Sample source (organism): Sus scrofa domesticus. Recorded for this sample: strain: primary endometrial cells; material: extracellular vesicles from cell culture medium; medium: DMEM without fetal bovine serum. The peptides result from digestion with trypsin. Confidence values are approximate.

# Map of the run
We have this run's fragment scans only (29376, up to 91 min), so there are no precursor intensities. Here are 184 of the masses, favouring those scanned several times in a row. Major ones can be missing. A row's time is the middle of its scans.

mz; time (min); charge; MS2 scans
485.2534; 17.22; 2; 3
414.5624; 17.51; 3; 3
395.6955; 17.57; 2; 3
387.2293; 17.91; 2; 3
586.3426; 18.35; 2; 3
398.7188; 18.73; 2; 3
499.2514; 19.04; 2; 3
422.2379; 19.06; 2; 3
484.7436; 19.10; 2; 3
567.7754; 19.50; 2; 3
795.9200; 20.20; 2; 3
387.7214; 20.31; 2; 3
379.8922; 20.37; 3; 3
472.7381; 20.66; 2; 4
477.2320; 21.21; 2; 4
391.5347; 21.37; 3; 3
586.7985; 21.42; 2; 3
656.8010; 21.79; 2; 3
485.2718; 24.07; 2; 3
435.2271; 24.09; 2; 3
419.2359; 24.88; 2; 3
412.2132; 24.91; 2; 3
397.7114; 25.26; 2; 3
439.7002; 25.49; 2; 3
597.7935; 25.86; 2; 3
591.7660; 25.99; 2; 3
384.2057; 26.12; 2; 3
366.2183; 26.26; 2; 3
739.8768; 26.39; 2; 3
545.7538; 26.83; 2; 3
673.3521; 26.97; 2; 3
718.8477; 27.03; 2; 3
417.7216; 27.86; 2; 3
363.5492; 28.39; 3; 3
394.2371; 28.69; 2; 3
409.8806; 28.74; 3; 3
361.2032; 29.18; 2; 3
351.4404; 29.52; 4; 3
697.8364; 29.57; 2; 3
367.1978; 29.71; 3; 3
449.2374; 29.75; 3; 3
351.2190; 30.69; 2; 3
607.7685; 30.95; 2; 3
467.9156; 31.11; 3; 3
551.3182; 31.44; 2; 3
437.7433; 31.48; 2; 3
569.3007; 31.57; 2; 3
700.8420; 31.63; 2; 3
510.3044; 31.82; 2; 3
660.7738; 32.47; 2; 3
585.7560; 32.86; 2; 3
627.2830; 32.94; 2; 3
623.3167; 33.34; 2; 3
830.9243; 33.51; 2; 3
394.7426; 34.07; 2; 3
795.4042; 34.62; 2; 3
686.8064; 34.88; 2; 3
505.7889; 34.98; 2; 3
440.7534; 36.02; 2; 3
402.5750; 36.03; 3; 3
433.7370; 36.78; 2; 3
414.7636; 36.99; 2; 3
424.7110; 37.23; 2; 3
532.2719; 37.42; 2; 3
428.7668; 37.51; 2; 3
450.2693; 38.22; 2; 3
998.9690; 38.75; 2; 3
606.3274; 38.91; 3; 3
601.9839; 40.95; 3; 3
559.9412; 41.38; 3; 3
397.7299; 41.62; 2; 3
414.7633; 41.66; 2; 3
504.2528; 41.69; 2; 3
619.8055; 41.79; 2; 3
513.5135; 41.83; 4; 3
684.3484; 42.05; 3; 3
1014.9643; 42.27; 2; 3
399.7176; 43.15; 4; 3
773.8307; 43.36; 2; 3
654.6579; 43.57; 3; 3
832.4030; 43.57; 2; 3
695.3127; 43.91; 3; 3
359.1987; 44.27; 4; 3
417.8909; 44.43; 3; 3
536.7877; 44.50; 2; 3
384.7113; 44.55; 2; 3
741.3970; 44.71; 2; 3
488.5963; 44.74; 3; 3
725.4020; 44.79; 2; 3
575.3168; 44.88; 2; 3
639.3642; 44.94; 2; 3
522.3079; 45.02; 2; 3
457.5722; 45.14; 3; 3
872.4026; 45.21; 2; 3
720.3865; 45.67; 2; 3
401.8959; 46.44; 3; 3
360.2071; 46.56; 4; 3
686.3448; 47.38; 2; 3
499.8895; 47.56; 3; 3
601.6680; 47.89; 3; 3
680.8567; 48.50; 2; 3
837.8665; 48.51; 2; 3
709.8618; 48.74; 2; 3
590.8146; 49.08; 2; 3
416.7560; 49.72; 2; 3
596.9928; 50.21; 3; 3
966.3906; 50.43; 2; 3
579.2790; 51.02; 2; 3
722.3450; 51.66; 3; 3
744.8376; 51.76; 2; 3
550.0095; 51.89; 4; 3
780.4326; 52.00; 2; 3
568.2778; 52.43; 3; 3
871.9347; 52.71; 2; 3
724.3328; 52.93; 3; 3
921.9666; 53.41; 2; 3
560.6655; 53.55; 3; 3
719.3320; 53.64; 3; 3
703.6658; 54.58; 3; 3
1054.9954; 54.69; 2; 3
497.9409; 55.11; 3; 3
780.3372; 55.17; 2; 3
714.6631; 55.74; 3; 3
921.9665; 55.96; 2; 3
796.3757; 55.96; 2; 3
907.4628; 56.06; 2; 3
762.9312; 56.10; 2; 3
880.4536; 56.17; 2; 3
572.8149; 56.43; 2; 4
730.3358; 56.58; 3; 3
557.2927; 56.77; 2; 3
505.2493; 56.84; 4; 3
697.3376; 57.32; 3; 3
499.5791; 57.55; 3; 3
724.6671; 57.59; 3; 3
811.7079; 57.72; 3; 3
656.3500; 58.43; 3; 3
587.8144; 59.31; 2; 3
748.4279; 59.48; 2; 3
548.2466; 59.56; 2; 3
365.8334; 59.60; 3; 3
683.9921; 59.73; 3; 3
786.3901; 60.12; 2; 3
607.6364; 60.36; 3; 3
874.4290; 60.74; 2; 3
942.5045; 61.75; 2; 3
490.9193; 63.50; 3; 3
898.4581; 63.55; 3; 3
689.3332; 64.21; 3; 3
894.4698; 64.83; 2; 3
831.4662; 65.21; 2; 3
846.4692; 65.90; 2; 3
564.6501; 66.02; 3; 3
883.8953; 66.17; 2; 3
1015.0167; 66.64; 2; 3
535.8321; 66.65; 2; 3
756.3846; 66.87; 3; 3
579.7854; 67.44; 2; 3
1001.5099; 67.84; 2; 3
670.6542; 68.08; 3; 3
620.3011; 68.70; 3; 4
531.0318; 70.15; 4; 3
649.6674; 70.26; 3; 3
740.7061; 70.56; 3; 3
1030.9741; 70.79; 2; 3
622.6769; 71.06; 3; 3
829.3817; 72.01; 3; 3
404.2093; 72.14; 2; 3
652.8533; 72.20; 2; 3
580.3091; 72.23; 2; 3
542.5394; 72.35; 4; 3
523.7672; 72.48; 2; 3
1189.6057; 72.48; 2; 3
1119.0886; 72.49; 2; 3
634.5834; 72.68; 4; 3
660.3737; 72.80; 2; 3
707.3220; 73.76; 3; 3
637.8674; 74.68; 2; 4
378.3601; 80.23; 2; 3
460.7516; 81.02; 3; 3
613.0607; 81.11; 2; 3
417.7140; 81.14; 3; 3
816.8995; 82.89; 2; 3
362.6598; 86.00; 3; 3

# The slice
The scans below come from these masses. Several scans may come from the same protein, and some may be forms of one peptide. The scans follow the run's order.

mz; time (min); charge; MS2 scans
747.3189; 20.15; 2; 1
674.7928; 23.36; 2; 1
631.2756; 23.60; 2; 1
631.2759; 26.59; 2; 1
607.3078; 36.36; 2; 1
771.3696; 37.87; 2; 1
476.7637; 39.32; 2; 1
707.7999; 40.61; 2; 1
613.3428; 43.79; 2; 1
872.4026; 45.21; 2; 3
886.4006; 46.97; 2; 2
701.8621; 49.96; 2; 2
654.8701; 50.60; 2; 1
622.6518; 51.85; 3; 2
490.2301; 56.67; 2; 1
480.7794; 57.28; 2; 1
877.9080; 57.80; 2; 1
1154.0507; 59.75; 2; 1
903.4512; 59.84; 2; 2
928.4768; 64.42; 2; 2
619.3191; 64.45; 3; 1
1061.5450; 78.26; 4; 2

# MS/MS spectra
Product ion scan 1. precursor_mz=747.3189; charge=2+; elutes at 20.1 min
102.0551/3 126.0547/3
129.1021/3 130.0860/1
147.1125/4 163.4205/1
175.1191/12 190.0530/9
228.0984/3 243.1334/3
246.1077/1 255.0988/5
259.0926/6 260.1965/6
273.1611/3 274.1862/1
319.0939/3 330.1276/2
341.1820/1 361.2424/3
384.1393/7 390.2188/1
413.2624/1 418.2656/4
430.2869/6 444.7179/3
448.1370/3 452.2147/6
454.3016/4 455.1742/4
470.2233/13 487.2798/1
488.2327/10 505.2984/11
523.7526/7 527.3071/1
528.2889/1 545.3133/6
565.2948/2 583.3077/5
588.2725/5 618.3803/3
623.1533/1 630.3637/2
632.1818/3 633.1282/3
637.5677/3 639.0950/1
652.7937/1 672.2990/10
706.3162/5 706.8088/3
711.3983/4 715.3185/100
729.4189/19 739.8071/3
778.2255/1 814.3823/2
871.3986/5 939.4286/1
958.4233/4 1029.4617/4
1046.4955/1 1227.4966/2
Assignment: [+42.0106]-M[+15.9949]EEASGGGGDDRVR
How sure: 99%
Other possibilities: none in contention
Annotation: 175.1191 [y_1], 274.1862 [y_2], 430.2869 [y_3], 545.3133 [y_4], 444.7179 [y_9++], 488.2327 [y_10++], 1046.4955 [y_11], 523.7526 [y_11++], 588.2725 [y_12++], 652.7937 [y_13++], 190.0530 [b_1], 319.0939 [b_2], 448.1370 [b_3], 413.2624 [y_3-NH3], 527.3071 [y_4-H2O], 528.2889 [y_4-NH3], 814.3823 [y_8-NH3], 871.3986 [y_9-NH3], 958.4233 [y_10-NH3], 1029.4617 [y_11-NH3], 255.0988 [b_2-CH4SO], 384.1393 [b_3-CH4SO], 455.1742 [b_4-CH4SO], 715.3185 [parent-CH4SO++], 330.1276 [internal EEA], 102.0551 [imm E]

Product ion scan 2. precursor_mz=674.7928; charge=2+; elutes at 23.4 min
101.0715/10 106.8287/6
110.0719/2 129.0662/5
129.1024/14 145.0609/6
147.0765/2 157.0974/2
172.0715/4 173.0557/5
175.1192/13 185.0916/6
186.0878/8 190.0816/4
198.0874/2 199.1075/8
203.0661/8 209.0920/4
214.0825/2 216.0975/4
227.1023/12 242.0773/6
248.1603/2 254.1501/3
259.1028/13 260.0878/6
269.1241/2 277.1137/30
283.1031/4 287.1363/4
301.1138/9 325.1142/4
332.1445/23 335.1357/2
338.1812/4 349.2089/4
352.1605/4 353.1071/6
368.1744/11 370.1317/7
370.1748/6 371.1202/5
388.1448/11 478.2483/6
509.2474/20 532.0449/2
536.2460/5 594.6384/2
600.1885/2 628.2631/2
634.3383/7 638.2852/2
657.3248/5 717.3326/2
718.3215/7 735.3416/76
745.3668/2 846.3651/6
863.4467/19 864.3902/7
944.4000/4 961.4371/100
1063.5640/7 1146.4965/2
Assignment: SN[+0.9840]GQPEPEGNYR
How sure: 99%
Other possibilities: none in contention
Annotation: 175.1192 [y_1], 338.1812 [y_2], 509.2474 [y_4], 638.2852 [y_5], 735.3416 [y_6], 368.1744 [y_6++], 864.3902 [y_7], 961.4371 [y_8], 203.0661 [b_2], 260.0878 [b_3], 388.1448 [b_4], 717.3326 [y_6-H2O], 718.3215 [y_6-NH3], 846.3651 [y_7-H2O], 944.4000 [y_8-NH3], 536.2460 [y_9-H2O++], 242.0773 [b_3-H2O], 370.1317 [b_4-H2O], 371.1202 [b_4-NH3], 145.0609 [internal N[+0.9840]G-CO], 172.0715 [internal GN], 173.0557 [internal N[+0.9840]G], 186.0878 [internal GQ], 199.1075 [internal PE-CO], 209.0920 [internal PE-H2O], 227.1023 [internal PE], 301.1138 [internal N[+0.9840]GQ], 335.1357 [internal GNY], 101.0715 [imm Q]

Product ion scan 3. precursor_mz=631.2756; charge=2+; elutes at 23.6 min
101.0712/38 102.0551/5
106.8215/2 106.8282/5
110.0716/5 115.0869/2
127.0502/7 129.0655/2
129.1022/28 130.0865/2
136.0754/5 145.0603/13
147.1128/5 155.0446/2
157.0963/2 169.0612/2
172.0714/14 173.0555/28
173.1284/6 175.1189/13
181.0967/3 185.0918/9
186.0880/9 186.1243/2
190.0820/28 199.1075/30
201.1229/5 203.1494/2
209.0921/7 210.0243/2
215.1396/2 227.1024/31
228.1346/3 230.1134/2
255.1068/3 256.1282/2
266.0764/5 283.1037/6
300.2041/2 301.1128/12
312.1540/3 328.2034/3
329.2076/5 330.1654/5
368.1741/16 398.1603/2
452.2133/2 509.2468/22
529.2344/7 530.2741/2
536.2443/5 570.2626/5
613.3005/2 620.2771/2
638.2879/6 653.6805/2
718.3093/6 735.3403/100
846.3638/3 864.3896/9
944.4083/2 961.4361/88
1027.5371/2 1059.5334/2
Relative to scan 2, this peptide measures about 87.03 Da lighter. Shared peaks include that scan's y_1, y_4, y_5, y_6, y_6++, y_7 and y_8. Moved by the same mass: that scan's b_3 to 173.0555 (b_2 here), b_4 to 301.1128 (b_3 here).
Assignment: N[+0.9840]GQPEPEGNYR
How sure: 95%
Other possibilities: none in contention
Annotation: 175.1189 [y_1], 509.2468 [y_4], 638.2879 [y_5], 735.3403 [y_6], 368.1741 [y_6++], 864.3896 [y_7], 961.4361 [y_8], 173.0555 [b_2], 301.1128 [b_3], 620.2771 [y_5-H2O], 718.3093 [y_6-NH3], 944.4083 [y_8-NH3], 536.2443 [y_9-H2O++], 155.0446 [b_2-H2O], 283.1037 [b_3-H2O], 145.0603 [a_2], 172.0714 [internal GN], 186.0880 [internal GQ], 199.1075 [internal PE-CO], 209.0921 [internal PE-H2O], 227.1024 [internal PE], 452.2133 [internal QPEP], 101.0712 [imm Q], 102.0551 [imm E], 136.0754 [imm Y]

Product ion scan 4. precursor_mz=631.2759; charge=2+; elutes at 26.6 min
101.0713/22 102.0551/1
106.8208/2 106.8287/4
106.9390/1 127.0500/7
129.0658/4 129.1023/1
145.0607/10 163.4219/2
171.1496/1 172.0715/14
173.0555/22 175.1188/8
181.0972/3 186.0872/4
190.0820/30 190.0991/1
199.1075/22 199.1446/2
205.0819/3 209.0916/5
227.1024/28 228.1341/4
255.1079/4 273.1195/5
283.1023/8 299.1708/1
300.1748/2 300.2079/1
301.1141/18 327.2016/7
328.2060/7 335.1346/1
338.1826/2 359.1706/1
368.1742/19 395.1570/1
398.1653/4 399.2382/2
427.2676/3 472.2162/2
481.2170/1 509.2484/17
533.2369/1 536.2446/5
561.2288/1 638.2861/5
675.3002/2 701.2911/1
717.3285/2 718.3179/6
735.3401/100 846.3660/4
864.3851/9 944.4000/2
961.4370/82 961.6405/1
The same precursor as scan 3, but 3 min later. Recurring here: that scan's b_3, y_1, y_4, y_5, y_6, y_6++, y_7 and y_8.
Assignment: N[+0.9840]GQPEPEGNYR
How sure: 98%
Other possibilities: none in contention
Annotation: 175.1188 [y_1], 338.1826 [y_2], 509.2484 [y_4], 638.2861 [y_5], 735.3401 [y_6], 368.1742 [y_6++], 864.3851 [y_7], 961.4370 [y_8], 481.2170 [y_8++], 173.0555 [b_2], 301.1141 [b_3], 398.1653 [b_4], 717.3285 [y_6-H2O], 718.3179 [y_6-NH3], 359.1706 [y_6-H2O++], 846.3660 [y_7-H2O], 944.4000 [y_8-NH3], 472.2162 [y_8-H2O++], 536.2446 [y_9-H2O++], 283.1023 [b_3-H2O], 145.0607 [a_2], 273.1195 [a_3], 172.0715 [internal GN], 186.0872 [internal GQ], 199.1075 [internal PE-CO], 209.0916 [internal PE-H2O], 227.1024 [internal PE], 335.1346 [internal GNY], 561.2288 [internal PEGNY], 101.0713 [imm Q], 102.0551 [imm E]

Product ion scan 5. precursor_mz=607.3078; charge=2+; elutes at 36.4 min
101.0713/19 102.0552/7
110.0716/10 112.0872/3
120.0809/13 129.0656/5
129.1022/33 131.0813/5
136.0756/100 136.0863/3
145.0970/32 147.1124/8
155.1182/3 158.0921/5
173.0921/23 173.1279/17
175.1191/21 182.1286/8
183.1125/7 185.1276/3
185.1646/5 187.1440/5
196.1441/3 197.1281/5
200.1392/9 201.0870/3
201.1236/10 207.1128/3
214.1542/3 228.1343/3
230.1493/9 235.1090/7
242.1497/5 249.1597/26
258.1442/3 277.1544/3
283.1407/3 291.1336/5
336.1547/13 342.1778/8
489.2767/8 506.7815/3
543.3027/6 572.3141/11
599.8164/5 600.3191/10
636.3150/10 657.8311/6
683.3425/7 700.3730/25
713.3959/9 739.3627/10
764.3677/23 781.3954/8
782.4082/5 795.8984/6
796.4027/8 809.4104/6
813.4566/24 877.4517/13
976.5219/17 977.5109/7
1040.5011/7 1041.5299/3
Assignment: TAYLQM[+15.9949]NSLR via the M+1 peak
How sure: 99%
Other possibilities: none in contention
Annotation: 175.1191 [y_1], 489.2767 [y_4], 636.3150 [y_5], 764.3677 [y_6], 877.4517 [y_7], 1040.5011 [y_8], 173.0921 [b_2], 336.1547 [b_3], 158.0921 [y_1-NH3], 572.3141 [y_5-CH4SO], 700.3730 [y_6-CH4SO], 813.4566 [y_7-CH4SO], 976.5219 [y_8-CH4SO], 145.0970 [a_2], 101.0713 [imm Q], 112.0872 [imm R-NH3], 136.0756 [imm Y]

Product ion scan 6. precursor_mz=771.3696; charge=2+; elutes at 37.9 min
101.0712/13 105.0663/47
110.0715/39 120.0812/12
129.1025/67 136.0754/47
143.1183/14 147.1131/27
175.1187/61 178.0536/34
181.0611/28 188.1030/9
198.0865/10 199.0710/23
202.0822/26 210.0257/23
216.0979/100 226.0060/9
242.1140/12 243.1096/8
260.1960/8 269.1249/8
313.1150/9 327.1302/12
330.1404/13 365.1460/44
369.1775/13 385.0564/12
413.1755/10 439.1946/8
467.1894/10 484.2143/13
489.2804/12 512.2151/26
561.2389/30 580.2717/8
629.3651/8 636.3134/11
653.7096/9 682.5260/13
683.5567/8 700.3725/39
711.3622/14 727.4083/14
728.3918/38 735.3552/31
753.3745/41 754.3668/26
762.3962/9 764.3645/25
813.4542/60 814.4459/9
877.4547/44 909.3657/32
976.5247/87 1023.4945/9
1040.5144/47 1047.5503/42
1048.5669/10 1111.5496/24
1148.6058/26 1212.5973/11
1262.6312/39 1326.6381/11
Assignment: SQNTAYLQM[+15.9949]NSLR
How sure: 99%
Other possibilities: none in contention
Annotation: 175.1187 [y_1], 489.2804 [y_4], 636.3134 [y_5], 764.3645 [y_6], 877.4547 [y_7], 1040.5144 [y_8], 1111.5496 [y_9], 1212.5973 [y_10], 1326.6381 [y_11], 216.0979 [b_2], 330.1404 [b_3], 700.3725 [y_6-CH4SO], 813.4542 [y_7-CH4SO], 976.5247 [y_8-CH4SO], 1023.4945 [y_8-NH3], 1047.5503 [y_9-CH4SO], 1148.6058 [y_10-CH4SO], 198.0865 [b_2-H2O], 199.0710 [b_2-NH3], 313.1150 [b_3-NH3], 413.1755 [b_4-H2O], 484.2143 [b_5-H2O], 188.1030 [a_2], 101.0712 [imm Q], 136.0754 [imm Y]

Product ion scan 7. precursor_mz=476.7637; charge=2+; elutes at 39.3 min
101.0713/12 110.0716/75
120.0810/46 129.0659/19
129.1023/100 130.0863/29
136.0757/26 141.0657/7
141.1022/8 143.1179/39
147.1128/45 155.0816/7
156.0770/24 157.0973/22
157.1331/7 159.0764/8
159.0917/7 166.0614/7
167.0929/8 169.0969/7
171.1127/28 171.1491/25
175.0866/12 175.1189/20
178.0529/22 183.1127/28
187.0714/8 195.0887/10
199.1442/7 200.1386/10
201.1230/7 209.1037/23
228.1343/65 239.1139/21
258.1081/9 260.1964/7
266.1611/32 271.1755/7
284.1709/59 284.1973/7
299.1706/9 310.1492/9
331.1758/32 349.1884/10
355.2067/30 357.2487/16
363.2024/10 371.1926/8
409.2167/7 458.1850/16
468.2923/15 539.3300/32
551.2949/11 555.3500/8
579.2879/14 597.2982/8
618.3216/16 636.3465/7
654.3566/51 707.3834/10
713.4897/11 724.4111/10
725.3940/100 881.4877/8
Assignment: LGGADAVPPR
How sure: 99%
Other possibilities: none in contention
Annotation: 175.1189 [y_1], 468.2923 [y_4], 539.3300 [y_5], 654.3566 [y_6], 725.3940 [y_7], 363.2024 [y_7++], 171.1127 [b_2], 228.1343 [b_3], 299.1706 [b_4], 636.3465 [y_6-H2O], 707.3834 [y_7-H2O], 143.1179 [a_2], 200.1386 [a_3], 271.1755 [a_4], 258.1081 [internal ADA]

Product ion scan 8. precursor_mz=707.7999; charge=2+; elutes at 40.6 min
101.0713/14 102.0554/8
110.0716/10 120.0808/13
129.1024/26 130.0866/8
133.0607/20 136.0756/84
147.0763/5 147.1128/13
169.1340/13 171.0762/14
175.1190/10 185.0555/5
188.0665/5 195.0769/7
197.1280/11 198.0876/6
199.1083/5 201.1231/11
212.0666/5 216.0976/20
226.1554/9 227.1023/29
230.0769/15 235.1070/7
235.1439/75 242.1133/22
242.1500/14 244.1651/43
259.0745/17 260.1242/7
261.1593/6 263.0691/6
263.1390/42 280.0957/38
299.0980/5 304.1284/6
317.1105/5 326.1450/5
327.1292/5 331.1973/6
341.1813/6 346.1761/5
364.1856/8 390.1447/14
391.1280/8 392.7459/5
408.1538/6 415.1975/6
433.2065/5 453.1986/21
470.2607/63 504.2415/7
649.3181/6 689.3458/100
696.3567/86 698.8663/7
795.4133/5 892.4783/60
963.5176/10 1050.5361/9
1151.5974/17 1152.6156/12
Assignment: DNSQNTAYLQM[+15.9949]N
How sure: 75%
Other possibilities: none in contention
Annotation: 133.0607 [y_1], 280.0957 [y_2], 408.1538 [y_3], 230.0769 [b_2], 317.1105 [b_3], 216.0976 [y_2-CH4SO], 263.0691 [y_2-NH3], 390.1447 [y_3-H2O], 391.1280 [y_3-NH3], 212.0666 [b_2-H2O], 299.0980 [b_3-H2O], 101.0713 [imm Q], 136.0756 [imm Y]

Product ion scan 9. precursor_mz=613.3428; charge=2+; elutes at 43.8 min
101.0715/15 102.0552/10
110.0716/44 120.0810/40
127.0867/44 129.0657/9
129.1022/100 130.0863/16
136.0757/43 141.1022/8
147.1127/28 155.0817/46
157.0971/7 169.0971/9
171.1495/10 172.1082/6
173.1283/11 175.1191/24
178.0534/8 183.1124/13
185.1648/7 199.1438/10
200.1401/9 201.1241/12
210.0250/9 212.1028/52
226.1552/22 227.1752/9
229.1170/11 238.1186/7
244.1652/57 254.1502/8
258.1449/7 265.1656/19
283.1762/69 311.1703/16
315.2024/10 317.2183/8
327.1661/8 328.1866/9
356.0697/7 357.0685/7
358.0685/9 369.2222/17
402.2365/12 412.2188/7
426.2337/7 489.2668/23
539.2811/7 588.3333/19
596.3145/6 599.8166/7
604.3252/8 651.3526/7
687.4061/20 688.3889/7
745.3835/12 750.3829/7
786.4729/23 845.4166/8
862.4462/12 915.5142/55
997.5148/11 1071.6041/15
Assignment: GPGVEVVVSSAPK
How sure: 99%
Other possibilities: none in contention
Annotation: 147.1127 [y_1], 244.1652 [y_2], 315.2024 [y_3], 402.2365 [y_4], 489.2668 [y_5], 588.3333 [y_6], 687.4061 [y_7], 786.4729 [y_8], 915.5142 [y_9], 1071.6041 [y_11], 155.0817 [b_2], 212.1028 [b_3], 311.1703 [b_4], 539.2811 [b_6], 129.1022 [y_1-H2O], 130.0863 [y_1-NH3], 226.1552 [y_2-H2O], 127.0867 [a_2], 283.1762 [a_4], 254.1502 [internal PGV], 328.1866 [internal VEV], 102.0552 [imm E]

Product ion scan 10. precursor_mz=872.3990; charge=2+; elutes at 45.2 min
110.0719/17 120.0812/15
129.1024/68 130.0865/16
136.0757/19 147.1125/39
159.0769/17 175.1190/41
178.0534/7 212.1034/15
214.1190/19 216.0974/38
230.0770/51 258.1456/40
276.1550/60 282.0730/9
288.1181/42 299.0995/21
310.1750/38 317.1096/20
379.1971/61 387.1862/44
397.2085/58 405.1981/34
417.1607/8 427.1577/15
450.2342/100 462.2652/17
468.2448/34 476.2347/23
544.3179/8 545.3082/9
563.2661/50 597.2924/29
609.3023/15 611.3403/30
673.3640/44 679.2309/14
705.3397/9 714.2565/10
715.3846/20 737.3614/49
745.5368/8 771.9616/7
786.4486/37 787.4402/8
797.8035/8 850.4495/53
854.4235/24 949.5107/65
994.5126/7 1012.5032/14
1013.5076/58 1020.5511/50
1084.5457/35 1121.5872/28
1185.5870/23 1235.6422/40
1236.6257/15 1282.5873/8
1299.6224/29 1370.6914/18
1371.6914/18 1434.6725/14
Assignment: DNSQNTAYLQM[+15.9949]N[+0.9840]SLK
How sure: 90%
Other possibilities: none in contention
Annotation: 147.1125 [y_1], 462.2652 [y_4], 609.3023 [y_5], 737.3614 [y_6], 850.4495 [y_7], 1013.5076 [y_8], 1084.5457 [y_9], 1185.5870 [y_10], 1299.6224 [y_11], 230.0770 [b_2], 317.1096 [b_3], 129.1024 [y_1-H2O], 130.0865 [y_1-NH3], 949.5107 [y_8-CH4SO], 1121.5872 [y_10-CH4SO], 1235.6422 [y_11-CH4SO], 1282.5873 [y_11-NH3], 705.3397 [y_12-H2O++], 299.0995 [b_3-H2O], 427.1577 [b_4-H2O], 714.2565 [b_7-NH3], 136.0757 [imm Y]

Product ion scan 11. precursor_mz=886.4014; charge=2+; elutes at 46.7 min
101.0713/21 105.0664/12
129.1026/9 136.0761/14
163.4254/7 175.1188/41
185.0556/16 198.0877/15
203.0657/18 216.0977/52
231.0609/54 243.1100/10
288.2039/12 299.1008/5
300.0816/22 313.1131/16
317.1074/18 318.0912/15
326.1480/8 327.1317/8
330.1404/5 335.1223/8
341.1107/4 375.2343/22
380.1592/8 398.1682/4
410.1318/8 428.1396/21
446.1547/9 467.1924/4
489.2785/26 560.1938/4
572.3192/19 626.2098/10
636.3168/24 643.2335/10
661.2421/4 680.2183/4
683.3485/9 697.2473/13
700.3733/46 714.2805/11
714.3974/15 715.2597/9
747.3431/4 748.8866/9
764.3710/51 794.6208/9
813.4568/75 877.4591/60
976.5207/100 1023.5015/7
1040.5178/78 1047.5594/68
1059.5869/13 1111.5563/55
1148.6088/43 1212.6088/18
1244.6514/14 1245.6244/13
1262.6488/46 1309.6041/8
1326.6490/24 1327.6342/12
Compared with scan 6, the neutral mass is about 230.06 Da heavier. Shared peaks include that scan's y_4, y_5, y_6, y_7, y_8, y_9, y_10 and y_11. Moved by the same mass: scan 6's b_2 to 446.1547 (b_4 here), b_3 to 560.1938 (b_5 here).
Assignment: DDSQNTAYLQM[+15.9949]NSLR
How sure: 80%
Other possibilities: DN[+0.9840]SQNTAYLQM[+15.9949]NSLR, 10%
Another sequence also explains some of the peaks.
Annotation for the first candidate: 175.1188 [y_1], 288.2039 [y_2], 375.2343 [y_3], 489.2785 [y_4], 636.3168 [y_5], 764.3710 [y_6], 877.4591 [y_7], 1040.5178 [y_8], 1111.5563 [y_9], 1212.6088 [y_10], 1326.6490 [y_11], 231.0609 [b_2], 318.0912 [b_3], 446.1547 [b_4], 560.1938 [b_5], 661.2421 [b_6], 572.3192 [y_5-CH4SO], 700.3733 [y_6-CH4SO], 747.3431 [y_6-NH3], 813.4568 [y_7-CH4SO], 976.5207 [y_8-CH4SO], 1023.5015 [y_8-NH3], 1047.5594 [y_9-CH4SO], 1148.6088 [y_10-CH4SO], 1262.6488 [y_11-CH4SO], 300.0816 [b_3-H2O], 428.1396 [b_4-H2O], 643.2335 [b_6-H2O], 715.2597 [b_7-NH3], 203.0657 [a_2], 198.0877 [internal SQ-H2O], 216.0977 [internal SQ], 243.1100 [internal QN], 330.1404 [internal SQN], 101.0713 [imm Q], 136.0761 [imm Y]

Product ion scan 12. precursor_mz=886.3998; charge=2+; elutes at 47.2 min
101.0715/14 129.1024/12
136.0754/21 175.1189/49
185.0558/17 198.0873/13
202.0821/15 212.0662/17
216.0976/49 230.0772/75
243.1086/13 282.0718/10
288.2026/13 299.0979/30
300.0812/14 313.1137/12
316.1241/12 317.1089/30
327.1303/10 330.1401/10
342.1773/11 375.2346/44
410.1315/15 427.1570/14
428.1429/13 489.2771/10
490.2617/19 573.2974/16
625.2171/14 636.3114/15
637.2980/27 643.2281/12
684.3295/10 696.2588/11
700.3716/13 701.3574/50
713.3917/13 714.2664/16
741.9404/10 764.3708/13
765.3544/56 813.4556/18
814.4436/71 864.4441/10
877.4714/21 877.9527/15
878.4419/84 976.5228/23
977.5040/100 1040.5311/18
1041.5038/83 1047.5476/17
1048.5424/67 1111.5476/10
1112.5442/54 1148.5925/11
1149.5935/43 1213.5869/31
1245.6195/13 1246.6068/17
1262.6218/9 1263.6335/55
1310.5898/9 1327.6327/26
Assignment: DNSQNTAYLQM[+15.9949]N[+0.9840]SLR
How sure: 95%
Other possibilities: none in contention
Annotation: 175.1189 [y_1], 288.2026 [y_2], 375.2346 [y_3], 490.2617 [y_4], 637.2980 [y_5], 765.3544 [y_6], 878.4419 [y_7], 1041.5038 [y_8], 1112.5442 [y_9], 1213.5869 [y_10], 1327.6327 [y_11], 230.0772 [b_2], 317.1089 [b_3], 573.2974 [y_5-CH4SO], 701.3574 [y_6-CH4SO], 814.4436 [y_7-CH4SO], 977.5040 [y_8-CH4SO], 1048.5424 [y_9-CH4SO], 1149.5935 [y_10-CH4SO], 1263.6335 [y_11-CH4SO], 212.0662 [b_2-H2O], 299.0979 [b_3-H2O], 300.0812 [b_3-NH3], 427.1570 [b_4-H2O], 428.1429 [b_4-NH3], 643.2281 [b_6-NH3], 714.2664 [b_7-NH3], 202.0821 [a_2], 198.0873 [internal SQ-H2O], 216.0976 [internal SQ], 243.1086 [internal QN], 330.1401 [internal NSQ], 101.0715 [imm Q], 136.0754 [imm Y]

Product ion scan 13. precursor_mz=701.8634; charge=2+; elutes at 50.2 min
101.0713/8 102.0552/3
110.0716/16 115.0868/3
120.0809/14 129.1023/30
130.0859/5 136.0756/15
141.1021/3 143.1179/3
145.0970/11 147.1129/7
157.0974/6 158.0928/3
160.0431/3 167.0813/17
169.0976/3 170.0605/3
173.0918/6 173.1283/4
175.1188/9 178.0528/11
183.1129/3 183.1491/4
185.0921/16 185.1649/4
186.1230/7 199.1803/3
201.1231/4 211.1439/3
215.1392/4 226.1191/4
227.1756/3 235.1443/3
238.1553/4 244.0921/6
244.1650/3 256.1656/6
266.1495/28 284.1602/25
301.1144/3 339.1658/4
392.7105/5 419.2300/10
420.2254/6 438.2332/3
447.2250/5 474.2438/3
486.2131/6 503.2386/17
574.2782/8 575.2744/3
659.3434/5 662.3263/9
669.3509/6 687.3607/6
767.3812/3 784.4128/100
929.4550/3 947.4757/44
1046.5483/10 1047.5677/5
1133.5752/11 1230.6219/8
Assignment: TAPSVYPLAPC[+71.0371]GR
How sure: 90%
Other possibilities: none in contention
Annotation: 175.1188 [y_1], 503.2386 [y_4], 574.2782 [y_5], 687.3607 [y_6], 784.4128 [y_7], 392.7105 [y_7++], 947.4757 [y_8], 474.2438 [y_8++], 1046.5483 [y_9], 1133.5752 [y_10], 1230.6219 [y_11], 173.0918 [b_2], 158.0928 [y_1-NH3], 486.2131 [y_4-NH3], 767.3812 [y_7-NH3], 339.1658 [b_4-H2O], 438.2332 [b_5-H2O], 145.0970 [a_2], 141.1021 [internal AP-CO], 157.0974 [internal PS-CO], 167.0813 [internal PS-H2O], 169.0976 [internal AP], 183.1491 [internal PL-CO], 185.0921 [internal PS], 211.1439 [internal PL], 266.1495 [internal PSV-H2O], 284.1602 [internal PSV], 447.2250 [internal PSVY], 136.0756 [imm Y]

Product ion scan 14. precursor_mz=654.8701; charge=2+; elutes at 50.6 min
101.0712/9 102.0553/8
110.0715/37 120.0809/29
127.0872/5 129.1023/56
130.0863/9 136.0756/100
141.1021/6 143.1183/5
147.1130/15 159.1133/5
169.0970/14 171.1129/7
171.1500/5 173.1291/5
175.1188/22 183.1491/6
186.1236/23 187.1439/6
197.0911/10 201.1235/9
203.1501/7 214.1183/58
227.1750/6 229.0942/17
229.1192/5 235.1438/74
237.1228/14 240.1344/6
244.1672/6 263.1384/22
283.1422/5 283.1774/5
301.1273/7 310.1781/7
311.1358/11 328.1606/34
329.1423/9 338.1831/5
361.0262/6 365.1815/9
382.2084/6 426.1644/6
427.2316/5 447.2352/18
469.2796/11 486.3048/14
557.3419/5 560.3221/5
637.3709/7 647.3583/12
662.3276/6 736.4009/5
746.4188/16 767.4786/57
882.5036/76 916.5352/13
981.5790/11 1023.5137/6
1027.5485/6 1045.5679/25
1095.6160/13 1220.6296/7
Assignment: VNNVDLPAPITR
How sure: 99%
Other possibilities: none in contention
Annotation: 175.1188 [y_1], 486.3048 [y_4], 557.3419 [y_5], 767.4786 [y_7], 882.5036 [y_8], 981.5790 [y_9], 1095.6160 [y_10], 214.1183 [b_2], 328.1606 [b_3], 427.2316 [b_4], 469.2796 [y_4-NH3], 637.3709 [y_6-NH3], 197.0911 [b_2-NH3], 311.1358 [b_3-NH3], 186.1236 [a_2]

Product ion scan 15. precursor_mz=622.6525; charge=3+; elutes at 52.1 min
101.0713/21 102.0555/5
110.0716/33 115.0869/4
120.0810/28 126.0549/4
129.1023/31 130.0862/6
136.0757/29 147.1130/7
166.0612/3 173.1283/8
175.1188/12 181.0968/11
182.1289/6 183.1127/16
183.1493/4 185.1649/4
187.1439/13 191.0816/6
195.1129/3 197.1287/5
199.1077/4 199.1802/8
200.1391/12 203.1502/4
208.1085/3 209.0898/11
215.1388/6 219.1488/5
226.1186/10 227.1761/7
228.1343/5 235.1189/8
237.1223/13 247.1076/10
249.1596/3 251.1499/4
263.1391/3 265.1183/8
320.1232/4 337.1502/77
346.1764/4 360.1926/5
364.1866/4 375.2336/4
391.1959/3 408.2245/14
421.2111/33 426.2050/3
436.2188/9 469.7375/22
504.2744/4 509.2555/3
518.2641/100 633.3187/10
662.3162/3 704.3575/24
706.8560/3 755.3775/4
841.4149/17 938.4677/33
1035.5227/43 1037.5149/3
Assignment: EPQVYTLPPHAEELSR
How sure: 99%
Other possibilities: none in contention
Annotation: 175.1188 [y_1], 375.2336 [y_3], 504.2744 [y_4], 633.3187 [y_5], 704.3575 [y_6], 841.4149 [y_7], 421.2111 [y_7++], 938.4677 [y_8], 469.7375 [y_8++], 1035.5227 [y_9], 518.2641 [y_9++], 706.8560 [y_12++], 509.2555 [y_9-H2O++], 209.0898 [b_2-H2O], 337.1502 [b_3-H2O], 436.2188 [b_4-H2O], 102.0555 [a_1], 199.1077 [a_2], 187.1439 [internal TL-CO], 195.1129 [internal PP], 197.1287 [internal TL-H2O], 200.1391 [internal QV-CO], 215.1388 [internal TL], 226.1186 [internal PQ], 228.1343 [internal QV], 235.1189 [internal PH], 237.1223 [internal YT-CO], 247.1076 [internal YT-H2O], 263.1391 [internal VY], 265.1183 [internal YT], 346.1764 [internal VYT-H2O], 364.1866 [internal VYT], 391.1959 [internal QVY], 101.0713 [imm Q], 110.0716 [imm H], 136.0757 [imm Y]

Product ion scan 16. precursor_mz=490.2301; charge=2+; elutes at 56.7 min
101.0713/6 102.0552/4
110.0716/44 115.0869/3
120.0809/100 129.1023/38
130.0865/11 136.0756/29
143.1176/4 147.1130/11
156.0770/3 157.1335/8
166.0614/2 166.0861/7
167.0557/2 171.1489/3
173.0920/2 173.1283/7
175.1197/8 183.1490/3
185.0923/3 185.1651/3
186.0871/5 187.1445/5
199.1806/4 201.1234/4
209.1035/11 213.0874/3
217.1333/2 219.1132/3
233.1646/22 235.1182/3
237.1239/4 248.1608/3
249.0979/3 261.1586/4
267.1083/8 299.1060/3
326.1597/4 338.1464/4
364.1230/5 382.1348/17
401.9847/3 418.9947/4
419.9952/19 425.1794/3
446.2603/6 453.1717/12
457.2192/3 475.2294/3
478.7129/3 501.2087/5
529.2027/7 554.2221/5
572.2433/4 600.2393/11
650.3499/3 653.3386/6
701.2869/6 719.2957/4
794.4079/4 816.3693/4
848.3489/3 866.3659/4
Assignment: LFDEHATF
How sure: 45%
Other possibilities: none in contention
Annotation: 166.0861 [y_1], 475.2294 [y_4], 719.2957 [y_6], 866.3659 [y_7], 261.1586 [b_2], 457.2192 [y_4-H2O], 701.2869 [y_6-H2O], 848.3489 [y_7-H2O], 233.1646 [a_2], 338.1464 [internal EHA], 364.1230 [internal DEH-H2O], 382.1348 [internal DEH], 453.1717 [internal DEHA], 529.2027 [internal FDEH], 102.0552 [imm E], 110.0716 [imm H], 120.0809 [imm F]

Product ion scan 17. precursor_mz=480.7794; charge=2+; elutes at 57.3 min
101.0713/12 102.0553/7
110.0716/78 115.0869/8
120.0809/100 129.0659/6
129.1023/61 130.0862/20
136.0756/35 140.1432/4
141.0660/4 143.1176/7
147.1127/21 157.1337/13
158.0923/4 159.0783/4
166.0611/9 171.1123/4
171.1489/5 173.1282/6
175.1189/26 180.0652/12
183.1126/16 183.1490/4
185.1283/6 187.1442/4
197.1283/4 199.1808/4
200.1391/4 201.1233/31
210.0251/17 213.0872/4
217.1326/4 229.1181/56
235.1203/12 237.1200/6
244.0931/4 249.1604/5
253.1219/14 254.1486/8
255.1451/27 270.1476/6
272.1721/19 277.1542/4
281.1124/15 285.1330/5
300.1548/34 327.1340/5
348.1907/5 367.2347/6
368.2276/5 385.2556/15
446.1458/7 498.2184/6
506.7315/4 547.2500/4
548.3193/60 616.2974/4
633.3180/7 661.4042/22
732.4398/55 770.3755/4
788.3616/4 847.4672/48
Assignment: IDALYLPR
How sure: 99%
Other possibilities: none in contention
Annotation: 175.1189 [y_1], 272.1721 [y_2], 385.2556 [y_3], 548.3193 [y_4], 661.4042 [y_5], 732.4398 [y_6], 847.4672 [y_7], 229.1181 [b_2], 300.1548 [b_3], 158.0923 [y_1-NH3], 255.1451 [y_2-NH3], 368.2276 [y_3-NH3], 201.1233 [a_2], 157.1337 [internal AL-CO], 185.1283 [internal AL], 249.1604 [internal LY-CO], 277.1542 [internal LY], 348.1907 [internal ALY], 136.0756 [imm Y]

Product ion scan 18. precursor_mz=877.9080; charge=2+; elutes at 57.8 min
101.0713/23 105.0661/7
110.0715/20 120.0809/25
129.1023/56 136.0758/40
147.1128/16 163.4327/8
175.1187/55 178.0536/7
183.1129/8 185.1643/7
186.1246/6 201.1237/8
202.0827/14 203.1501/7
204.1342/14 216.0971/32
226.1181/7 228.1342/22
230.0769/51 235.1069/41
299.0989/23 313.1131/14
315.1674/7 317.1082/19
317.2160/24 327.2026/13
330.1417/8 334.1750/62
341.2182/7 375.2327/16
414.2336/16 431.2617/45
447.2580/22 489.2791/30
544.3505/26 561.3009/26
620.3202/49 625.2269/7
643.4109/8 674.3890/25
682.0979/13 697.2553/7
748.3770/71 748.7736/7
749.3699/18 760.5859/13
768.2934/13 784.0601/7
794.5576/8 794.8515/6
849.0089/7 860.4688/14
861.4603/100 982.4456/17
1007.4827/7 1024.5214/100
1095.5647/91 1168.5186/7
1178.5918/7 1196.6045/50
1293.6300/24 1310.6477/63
Relative to scan 12, the neutral mass is about 16.98 Da lighter. The peaks in common include that scan's b_2, b_3, y_1 and y_3. Moved by the same mass: scan 12's y_5 to 620.3202, y_6 to 748.3770, y_7 to 861.4603, y_8 to 1024.5214, y_9 to 1095.5647.
Assignment: DNSQNTAYLQMNSLR
How sure: 99%
Other possibilities: none in contention
Annotation: 175.1187 [y_1], 375.2327 [y_3], 489.2791 [y_4], 620.3202 [y_5], 748.3770 [y_6], 861.4603 [y_7], 1024.5214 [y_8], 1095.5647 [y_9], 1196.6045 [y_10], 1310.6477 [y_11], 230.0769 [b_2], 317.1082 [b_3], 1007.4827 [y_8-NH3], 1178.5918 [y_10-H2O], 1293.6300 [y_11-NH3], 299.0989 [b_3-H2O], 202.0827 [a_2], 183.1129 [internal SL-H2O], 201.1237 [internal SL], 216.0971 [internal SQ], 235.1069 [internal AY], 315.1674 [internal NSL], 330.1417 [internal NSQ], 101.0713 [imm Q], 136.0758 [imm Y]

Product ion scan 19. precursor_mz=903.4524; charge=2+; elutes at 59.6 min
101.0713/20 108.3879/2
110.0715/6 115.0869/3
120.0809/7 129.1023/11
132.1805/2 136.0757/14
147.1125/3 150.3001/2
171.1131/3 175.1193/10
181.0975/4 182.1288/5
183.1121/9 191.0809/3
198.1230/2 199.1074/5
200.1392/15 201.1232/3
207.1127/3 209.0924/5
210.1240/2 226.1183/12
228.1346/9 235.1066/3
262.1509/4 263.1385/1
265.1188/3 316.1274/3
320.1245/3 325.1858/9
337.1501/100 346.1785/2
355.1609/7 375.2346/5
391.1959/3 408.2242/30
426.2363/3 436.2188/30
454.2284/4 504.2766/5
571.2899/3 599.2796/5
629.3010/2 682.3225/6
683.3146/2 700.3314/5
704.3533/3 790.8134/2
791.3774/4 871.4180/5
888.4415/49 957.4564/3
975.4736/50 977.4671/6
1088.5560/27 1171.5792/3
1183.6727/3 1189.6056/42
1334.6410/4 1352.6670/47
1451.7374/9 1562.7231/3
Assignment: EPQVYTLSPSAEELSR
How sure: 99%
Other possibilities: none in contention
Annotation: 175.1193 [y_1], 262.1509 [y_2], 375.2346 [y_3], 504.2766 [y_4], 704.3533 [y_6], 888.4415 [y_8], 975.4736 [y_9], 1088.5560 [y_10], 1189.6056 [y_11], 1352.6670 [y_12], 1451.7374 [y_13], 355.1609 [b_3], 454.2284 [b_4], 871.4180 [y_8-NH3], 957.4564 [y_9-H2O], 209.0924 [b_2-H2O], 337.1501 [b_3-H2O], 436.2188 [b_4-H2O], 599.2796 [b_5-H2O], 700.3314 [b_6-H2O], 199.1074 [a_2], 426.2363 [a_4], 183.1121 [internal LS-H2O], 198.1230 [internal PQ-CO], 200.1392 [internal QV-CO], 201.1232 [internal LS], 226.1183 [internal PQ], 228.1346 [internal QV], 263.1385 [internal VY], 265.1188 [internal YT], 325.1858 [internal PQV], 391.1959 [internal QVY], 101.0713 [imm Q], 136.0757 [imm Y]

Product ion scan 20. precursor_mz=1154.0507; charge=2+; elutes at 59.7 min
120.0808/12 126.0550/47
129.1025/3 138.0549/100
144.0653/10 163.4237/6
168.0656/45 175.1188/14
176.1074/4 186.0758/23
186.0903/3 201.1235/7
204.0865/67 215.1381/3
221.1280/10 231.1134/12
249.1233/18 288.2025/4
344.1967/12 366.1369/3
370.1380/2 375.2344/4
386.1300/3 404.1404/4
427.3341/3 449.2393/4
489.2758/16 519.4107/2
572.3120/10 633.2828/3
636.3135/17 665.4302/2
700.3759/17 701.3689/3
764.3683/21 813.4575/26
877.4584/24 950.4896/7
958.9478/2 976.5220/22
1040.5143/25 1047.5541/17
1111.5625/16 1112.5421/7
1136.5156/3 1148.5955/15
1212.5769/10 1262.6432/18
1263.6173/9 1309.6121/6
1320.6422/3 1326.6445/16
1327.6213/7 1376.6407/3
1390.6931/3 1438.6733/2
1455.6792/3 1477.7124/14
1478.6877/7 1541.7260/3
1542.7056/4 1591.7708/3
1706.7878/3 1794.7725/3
Assignment: FTISSDNSQNTAYLQM[+15.9949]NSLR via the M+1 peak
How sure: 80%
Other possibilities: none in contention
Annotation: 175.1188 [y_1], 288.2025 [y_2], 375.2344 [y_3], 489.2758 [y_4], 636.3135 [y_5], 764.3683 [y_6], 877.4584 [y_7], 1040.5143 [y_8], 1111.5625 [y_9], 1326.6445 [y_11], 1541.7260 [y_13], 249.1233 [b_2], 449.2393 [b_4], 1542.7056 [b_14], 572.3120 [y_5-CH4SO], 700.3759 [y_6-CH4SO], 813.4575 [y_7-CH4SO], 976.5220 [y_8-CH4SO], 1047.5541 [y_9-CH4SO], 1262.6432 [y_11-CH4SO], 1309.6121 [y_11-NH3], 1591.7708 [y_14-CH4SO], 231.1134 [b_2-H2O], 344.1967 [b_3-H2O], 633.2828 [b_6-H2O], 221.1280 [a_2], 404.1404 [internal SSDN], 120.0808 [imm F]

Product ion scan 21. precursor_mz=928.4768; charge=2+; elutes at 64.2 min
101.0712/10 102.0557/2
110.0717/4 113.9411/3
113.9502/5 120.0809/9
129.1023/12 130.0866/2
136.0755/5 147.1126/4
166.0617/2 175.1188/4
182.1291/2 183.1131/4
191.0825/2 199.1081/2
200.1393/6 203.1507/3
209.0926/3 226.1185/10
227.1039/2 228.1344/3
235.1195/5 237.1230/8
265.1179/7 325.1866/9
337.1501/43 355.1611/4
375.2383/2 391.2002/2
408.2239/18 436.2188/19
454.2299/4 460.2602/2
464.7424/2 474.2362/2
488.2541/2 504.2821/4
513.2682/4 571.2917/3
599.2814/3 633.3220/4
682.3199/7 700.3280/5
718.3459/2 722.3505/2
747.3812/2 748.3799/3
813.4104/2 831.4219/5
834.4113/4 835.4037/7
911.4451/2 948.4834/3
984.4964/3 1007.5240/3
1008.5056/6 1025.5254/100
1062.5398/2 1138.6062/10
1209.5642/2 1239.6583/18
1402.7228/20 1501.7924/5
Assignment: EPQVYTLPPPTEELSR
How sure: 99%
Other possibilities: none in contention
Annotation: 175.1188 [y_1], 375.2383 [y_3], 504.2821 [y_4], 633.3220 [y_5], 464.7424 [y_8++], 513.2682 [y_9++], 1138.6062 [y_10], 1239.6583 [y_11], 1402.7228 [y_12], 1501.7924 [y_13], 227.1039 [b_2], 355.1611 [b_3], 454.2299 [b_4], 718.3459 [b_6], 831.4219 [b_7], 1025.5254 [b_9], 209.0926 [b_2-H2O], 337.1501 [b_3-H2O], 436.2188 [b_4-H2O], 599.2814 [b_5-H2O], 700.3280 [b_6-H2O], 813.4104 [b_7-H2O], 911.4451 [b_8-NH3], 1007.5240 [b_9-H2O], 1008.5056 [b_9-NH3], 102.0557 [a_1], 199.1081 [a_2], 200.1393 [internal QV-CO], 226.1185 [internal PQ], 228.1344 [internal QV], 237.1230 [internal YT-CO], 265.1179 [internal YT], 325.1866 [internal PQV], 391.2002 [internal QVY], 488.2541 [internal PQVY], 101.0712 [imm Q], 136.0755 [imm Y]

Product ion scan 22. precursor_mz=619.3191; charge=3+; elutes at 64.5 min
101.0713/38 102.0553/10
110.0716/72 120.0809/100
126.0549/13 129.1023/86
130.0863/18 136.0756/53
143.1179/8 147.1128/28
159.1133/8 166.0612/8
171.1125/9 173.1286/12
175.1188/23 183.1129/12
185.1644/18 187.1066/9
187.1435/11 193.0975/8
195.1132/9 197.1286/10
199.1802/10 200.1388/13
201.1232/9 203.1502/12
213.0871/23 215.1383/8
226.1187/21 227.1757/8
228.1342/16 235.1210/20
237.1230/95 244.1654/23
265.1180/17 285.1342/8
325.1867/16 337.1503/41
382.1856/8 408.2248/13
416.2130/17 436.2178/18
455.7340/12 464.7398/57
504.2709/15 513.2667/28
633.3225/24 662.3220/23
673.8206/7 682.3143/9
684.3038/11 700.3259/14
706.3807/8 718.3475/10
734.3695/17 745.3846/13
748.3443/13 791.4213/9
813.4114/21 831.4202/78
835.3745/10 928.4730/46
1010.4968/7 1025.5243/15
Same neutral mass as scan 21, in a different charge state and at about the same time. Recurring here: that scan's b_6, b_7, b_9, y_1, y_4, y_5, y_8++ and y_9++.
Assignment: EPQVYTLPPPTEELSR
How sure: 99%
Other possibilities: none in contention
Annotation: 175.1188 [y_1], 504.2709 [y_4], 633.3225 [y_5], 734.3695 [y_6], 416.2130 [y_7++], 464.7398 [y_8++], 513.2667 [y_9++], 718.3475 [b_6], 831.4202 [b_7], 928.4730 [b_8], 1025.5243 [b_9], 455.7340 [y_8-H2O++], 337.1503 [b_3-H2O], 436.2178 [b_4-H2O], 700.3259 [b_6-H2O], 813.4114 [b_7-H2O], 102.0553 [a_1], 325.1867 [internal PQV], 101.0713 [imm Q], 136.0756 [imm Y]

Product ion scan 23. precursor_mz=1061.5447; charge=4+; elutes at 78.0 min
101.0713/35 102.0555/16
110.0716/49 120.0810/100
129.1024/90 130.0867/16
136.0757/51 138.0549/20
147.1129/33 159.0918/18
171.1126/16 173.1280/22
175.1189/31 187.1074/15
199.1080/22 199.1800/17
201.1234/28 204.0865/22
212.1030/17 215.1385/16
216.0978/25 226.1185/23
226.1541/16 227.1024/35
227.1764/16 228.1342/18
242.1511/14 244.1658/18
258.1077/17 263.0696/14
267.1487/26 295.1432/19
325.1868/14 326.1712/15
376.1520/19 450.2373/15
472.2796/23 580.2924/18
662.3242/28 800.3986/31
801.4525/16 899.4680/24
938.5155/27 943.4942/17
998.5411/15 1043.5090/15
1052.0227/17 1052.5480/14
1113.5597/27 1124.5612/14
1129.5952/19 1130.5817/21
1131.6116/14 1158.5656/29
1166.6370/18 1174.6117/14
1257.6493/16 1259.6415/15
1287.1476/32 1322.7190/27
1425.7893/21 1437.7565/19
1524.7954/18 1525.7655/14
Assignment: TPEVTC[+71.0371]VVVDVSKEHAEVQFSWYVDGVEVHTAQTRPK via the M+2 peak
How sure: 90%
Other possibilities: none in contention
Annotation: 147.1129 [y_1], 244.1658 [y_2], 801.4525 [y_7], 938.5155 [y_8], 1166.6370 [y_10], 1322.7190 [y_12], 1437.7565 [y_13], 1124.5612 [y_19++], 199.1080 [b_2], 129.1024 [y_1-H2O], 130.0867 [y_1-NH3], 226.1541 [y_2-H2O], 1052.0227 [y_18-NH3++], 171.1126 [a_2], 326.1712 [internal PEV], 101.0713 [imm Q], 102.0555 [imm E], 110.0716 [imm H], 120.0810 [imm F], 136.0757 [imm Y], 159.0918 [imm W]

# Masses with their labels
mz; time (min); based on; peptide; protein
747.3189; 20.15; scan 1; [+42.0106]-M[+15.9949]EEASGGGGDDRVR; VAMP8
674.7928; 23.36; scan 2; SN[+0.9840]GQPEPEGNYR; IGHG
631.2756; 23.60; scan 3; N[+0.9840]GQPEPEGNYR; IGHG
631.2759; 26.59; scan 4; N[+0.9840]GQPEPEGNYR; IGHG
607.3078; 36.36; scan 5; TAYLQM[+15.9949]NSLR via the M+1 peak; IGHG
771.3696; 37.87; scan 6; SQNTAYLQM[+15.9949]NSLR; IGHG
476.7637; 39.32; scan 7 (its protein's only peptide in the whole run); LGGADAVPPR; RPS6KA2 (rests on one peptide)
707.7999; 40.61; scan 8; DNSQNTAYLQM[+15.9949]N (uncertain); a variant or close relative of IGHG, if the peptide is right
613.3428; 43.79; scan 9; GPGVEVVVSSAPK; IGHG
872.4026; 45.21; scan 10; DNSQNTAYLQM[+15.9949]N[+0.9840]SLK; a variant or close relative of IGHG
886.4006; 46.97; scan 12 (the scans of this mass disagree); DNSQNTAYLQM[+15.9949]N[+0.9840]SLR; a variant or close relative of IGHG
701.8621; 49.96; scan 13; TAPSVYPLAPC[+71.0371]GR; IGHG
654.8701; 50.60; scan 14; VNNVDLPAPITR; a variant or close relative of IGHG
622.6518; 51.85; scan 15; EPQVYTLPPHAEELSR; a variant or close relative of IGHG
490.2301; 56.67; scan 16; LFDEHATF (only a guess); Serpin A3-8 (A0A8D1PPI7), if the peptide is right
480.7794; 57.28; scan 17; IDALYLPR; a variant or close relative of Serpin A3-8 (A0A8D1PPI7)
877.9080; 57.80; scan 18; DNSQNTAYLQMNSLR; a variant or close relative of IGHG
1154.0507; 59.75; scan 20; FTISSDNSQNTAYLQM[+15.9949]NSLR via the M+1 peak (uncertain); a variant or close relative of IGHG, if the peptide is right
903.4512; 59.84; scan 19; EPQVYTLSPSAEELSR; IGHG
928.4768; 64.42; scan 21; EPQVYTLPPPTEELSR; a variant or close relative of IGHG
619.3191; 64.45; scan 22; EPQVYTLPPPTEELSR; a variant or close relative of IGHG
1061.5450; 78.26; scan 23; TPEVTC[+71.0371]VVVDVSKEHAEVQFSWYVDGVEVHTAQTRPK via the M+2 peak; a variant or close relative of IGHG

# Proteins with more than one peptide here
- Scans 2, 3, 4, 5, 6, 9, 10, 12, 13, 14, 15, 18, 19, 21, 22 and 23: 13 peptides of IgG heavy chain (IGHG, L8B0R9) or of its close relatives. Scans 8 and 20 may belong here too.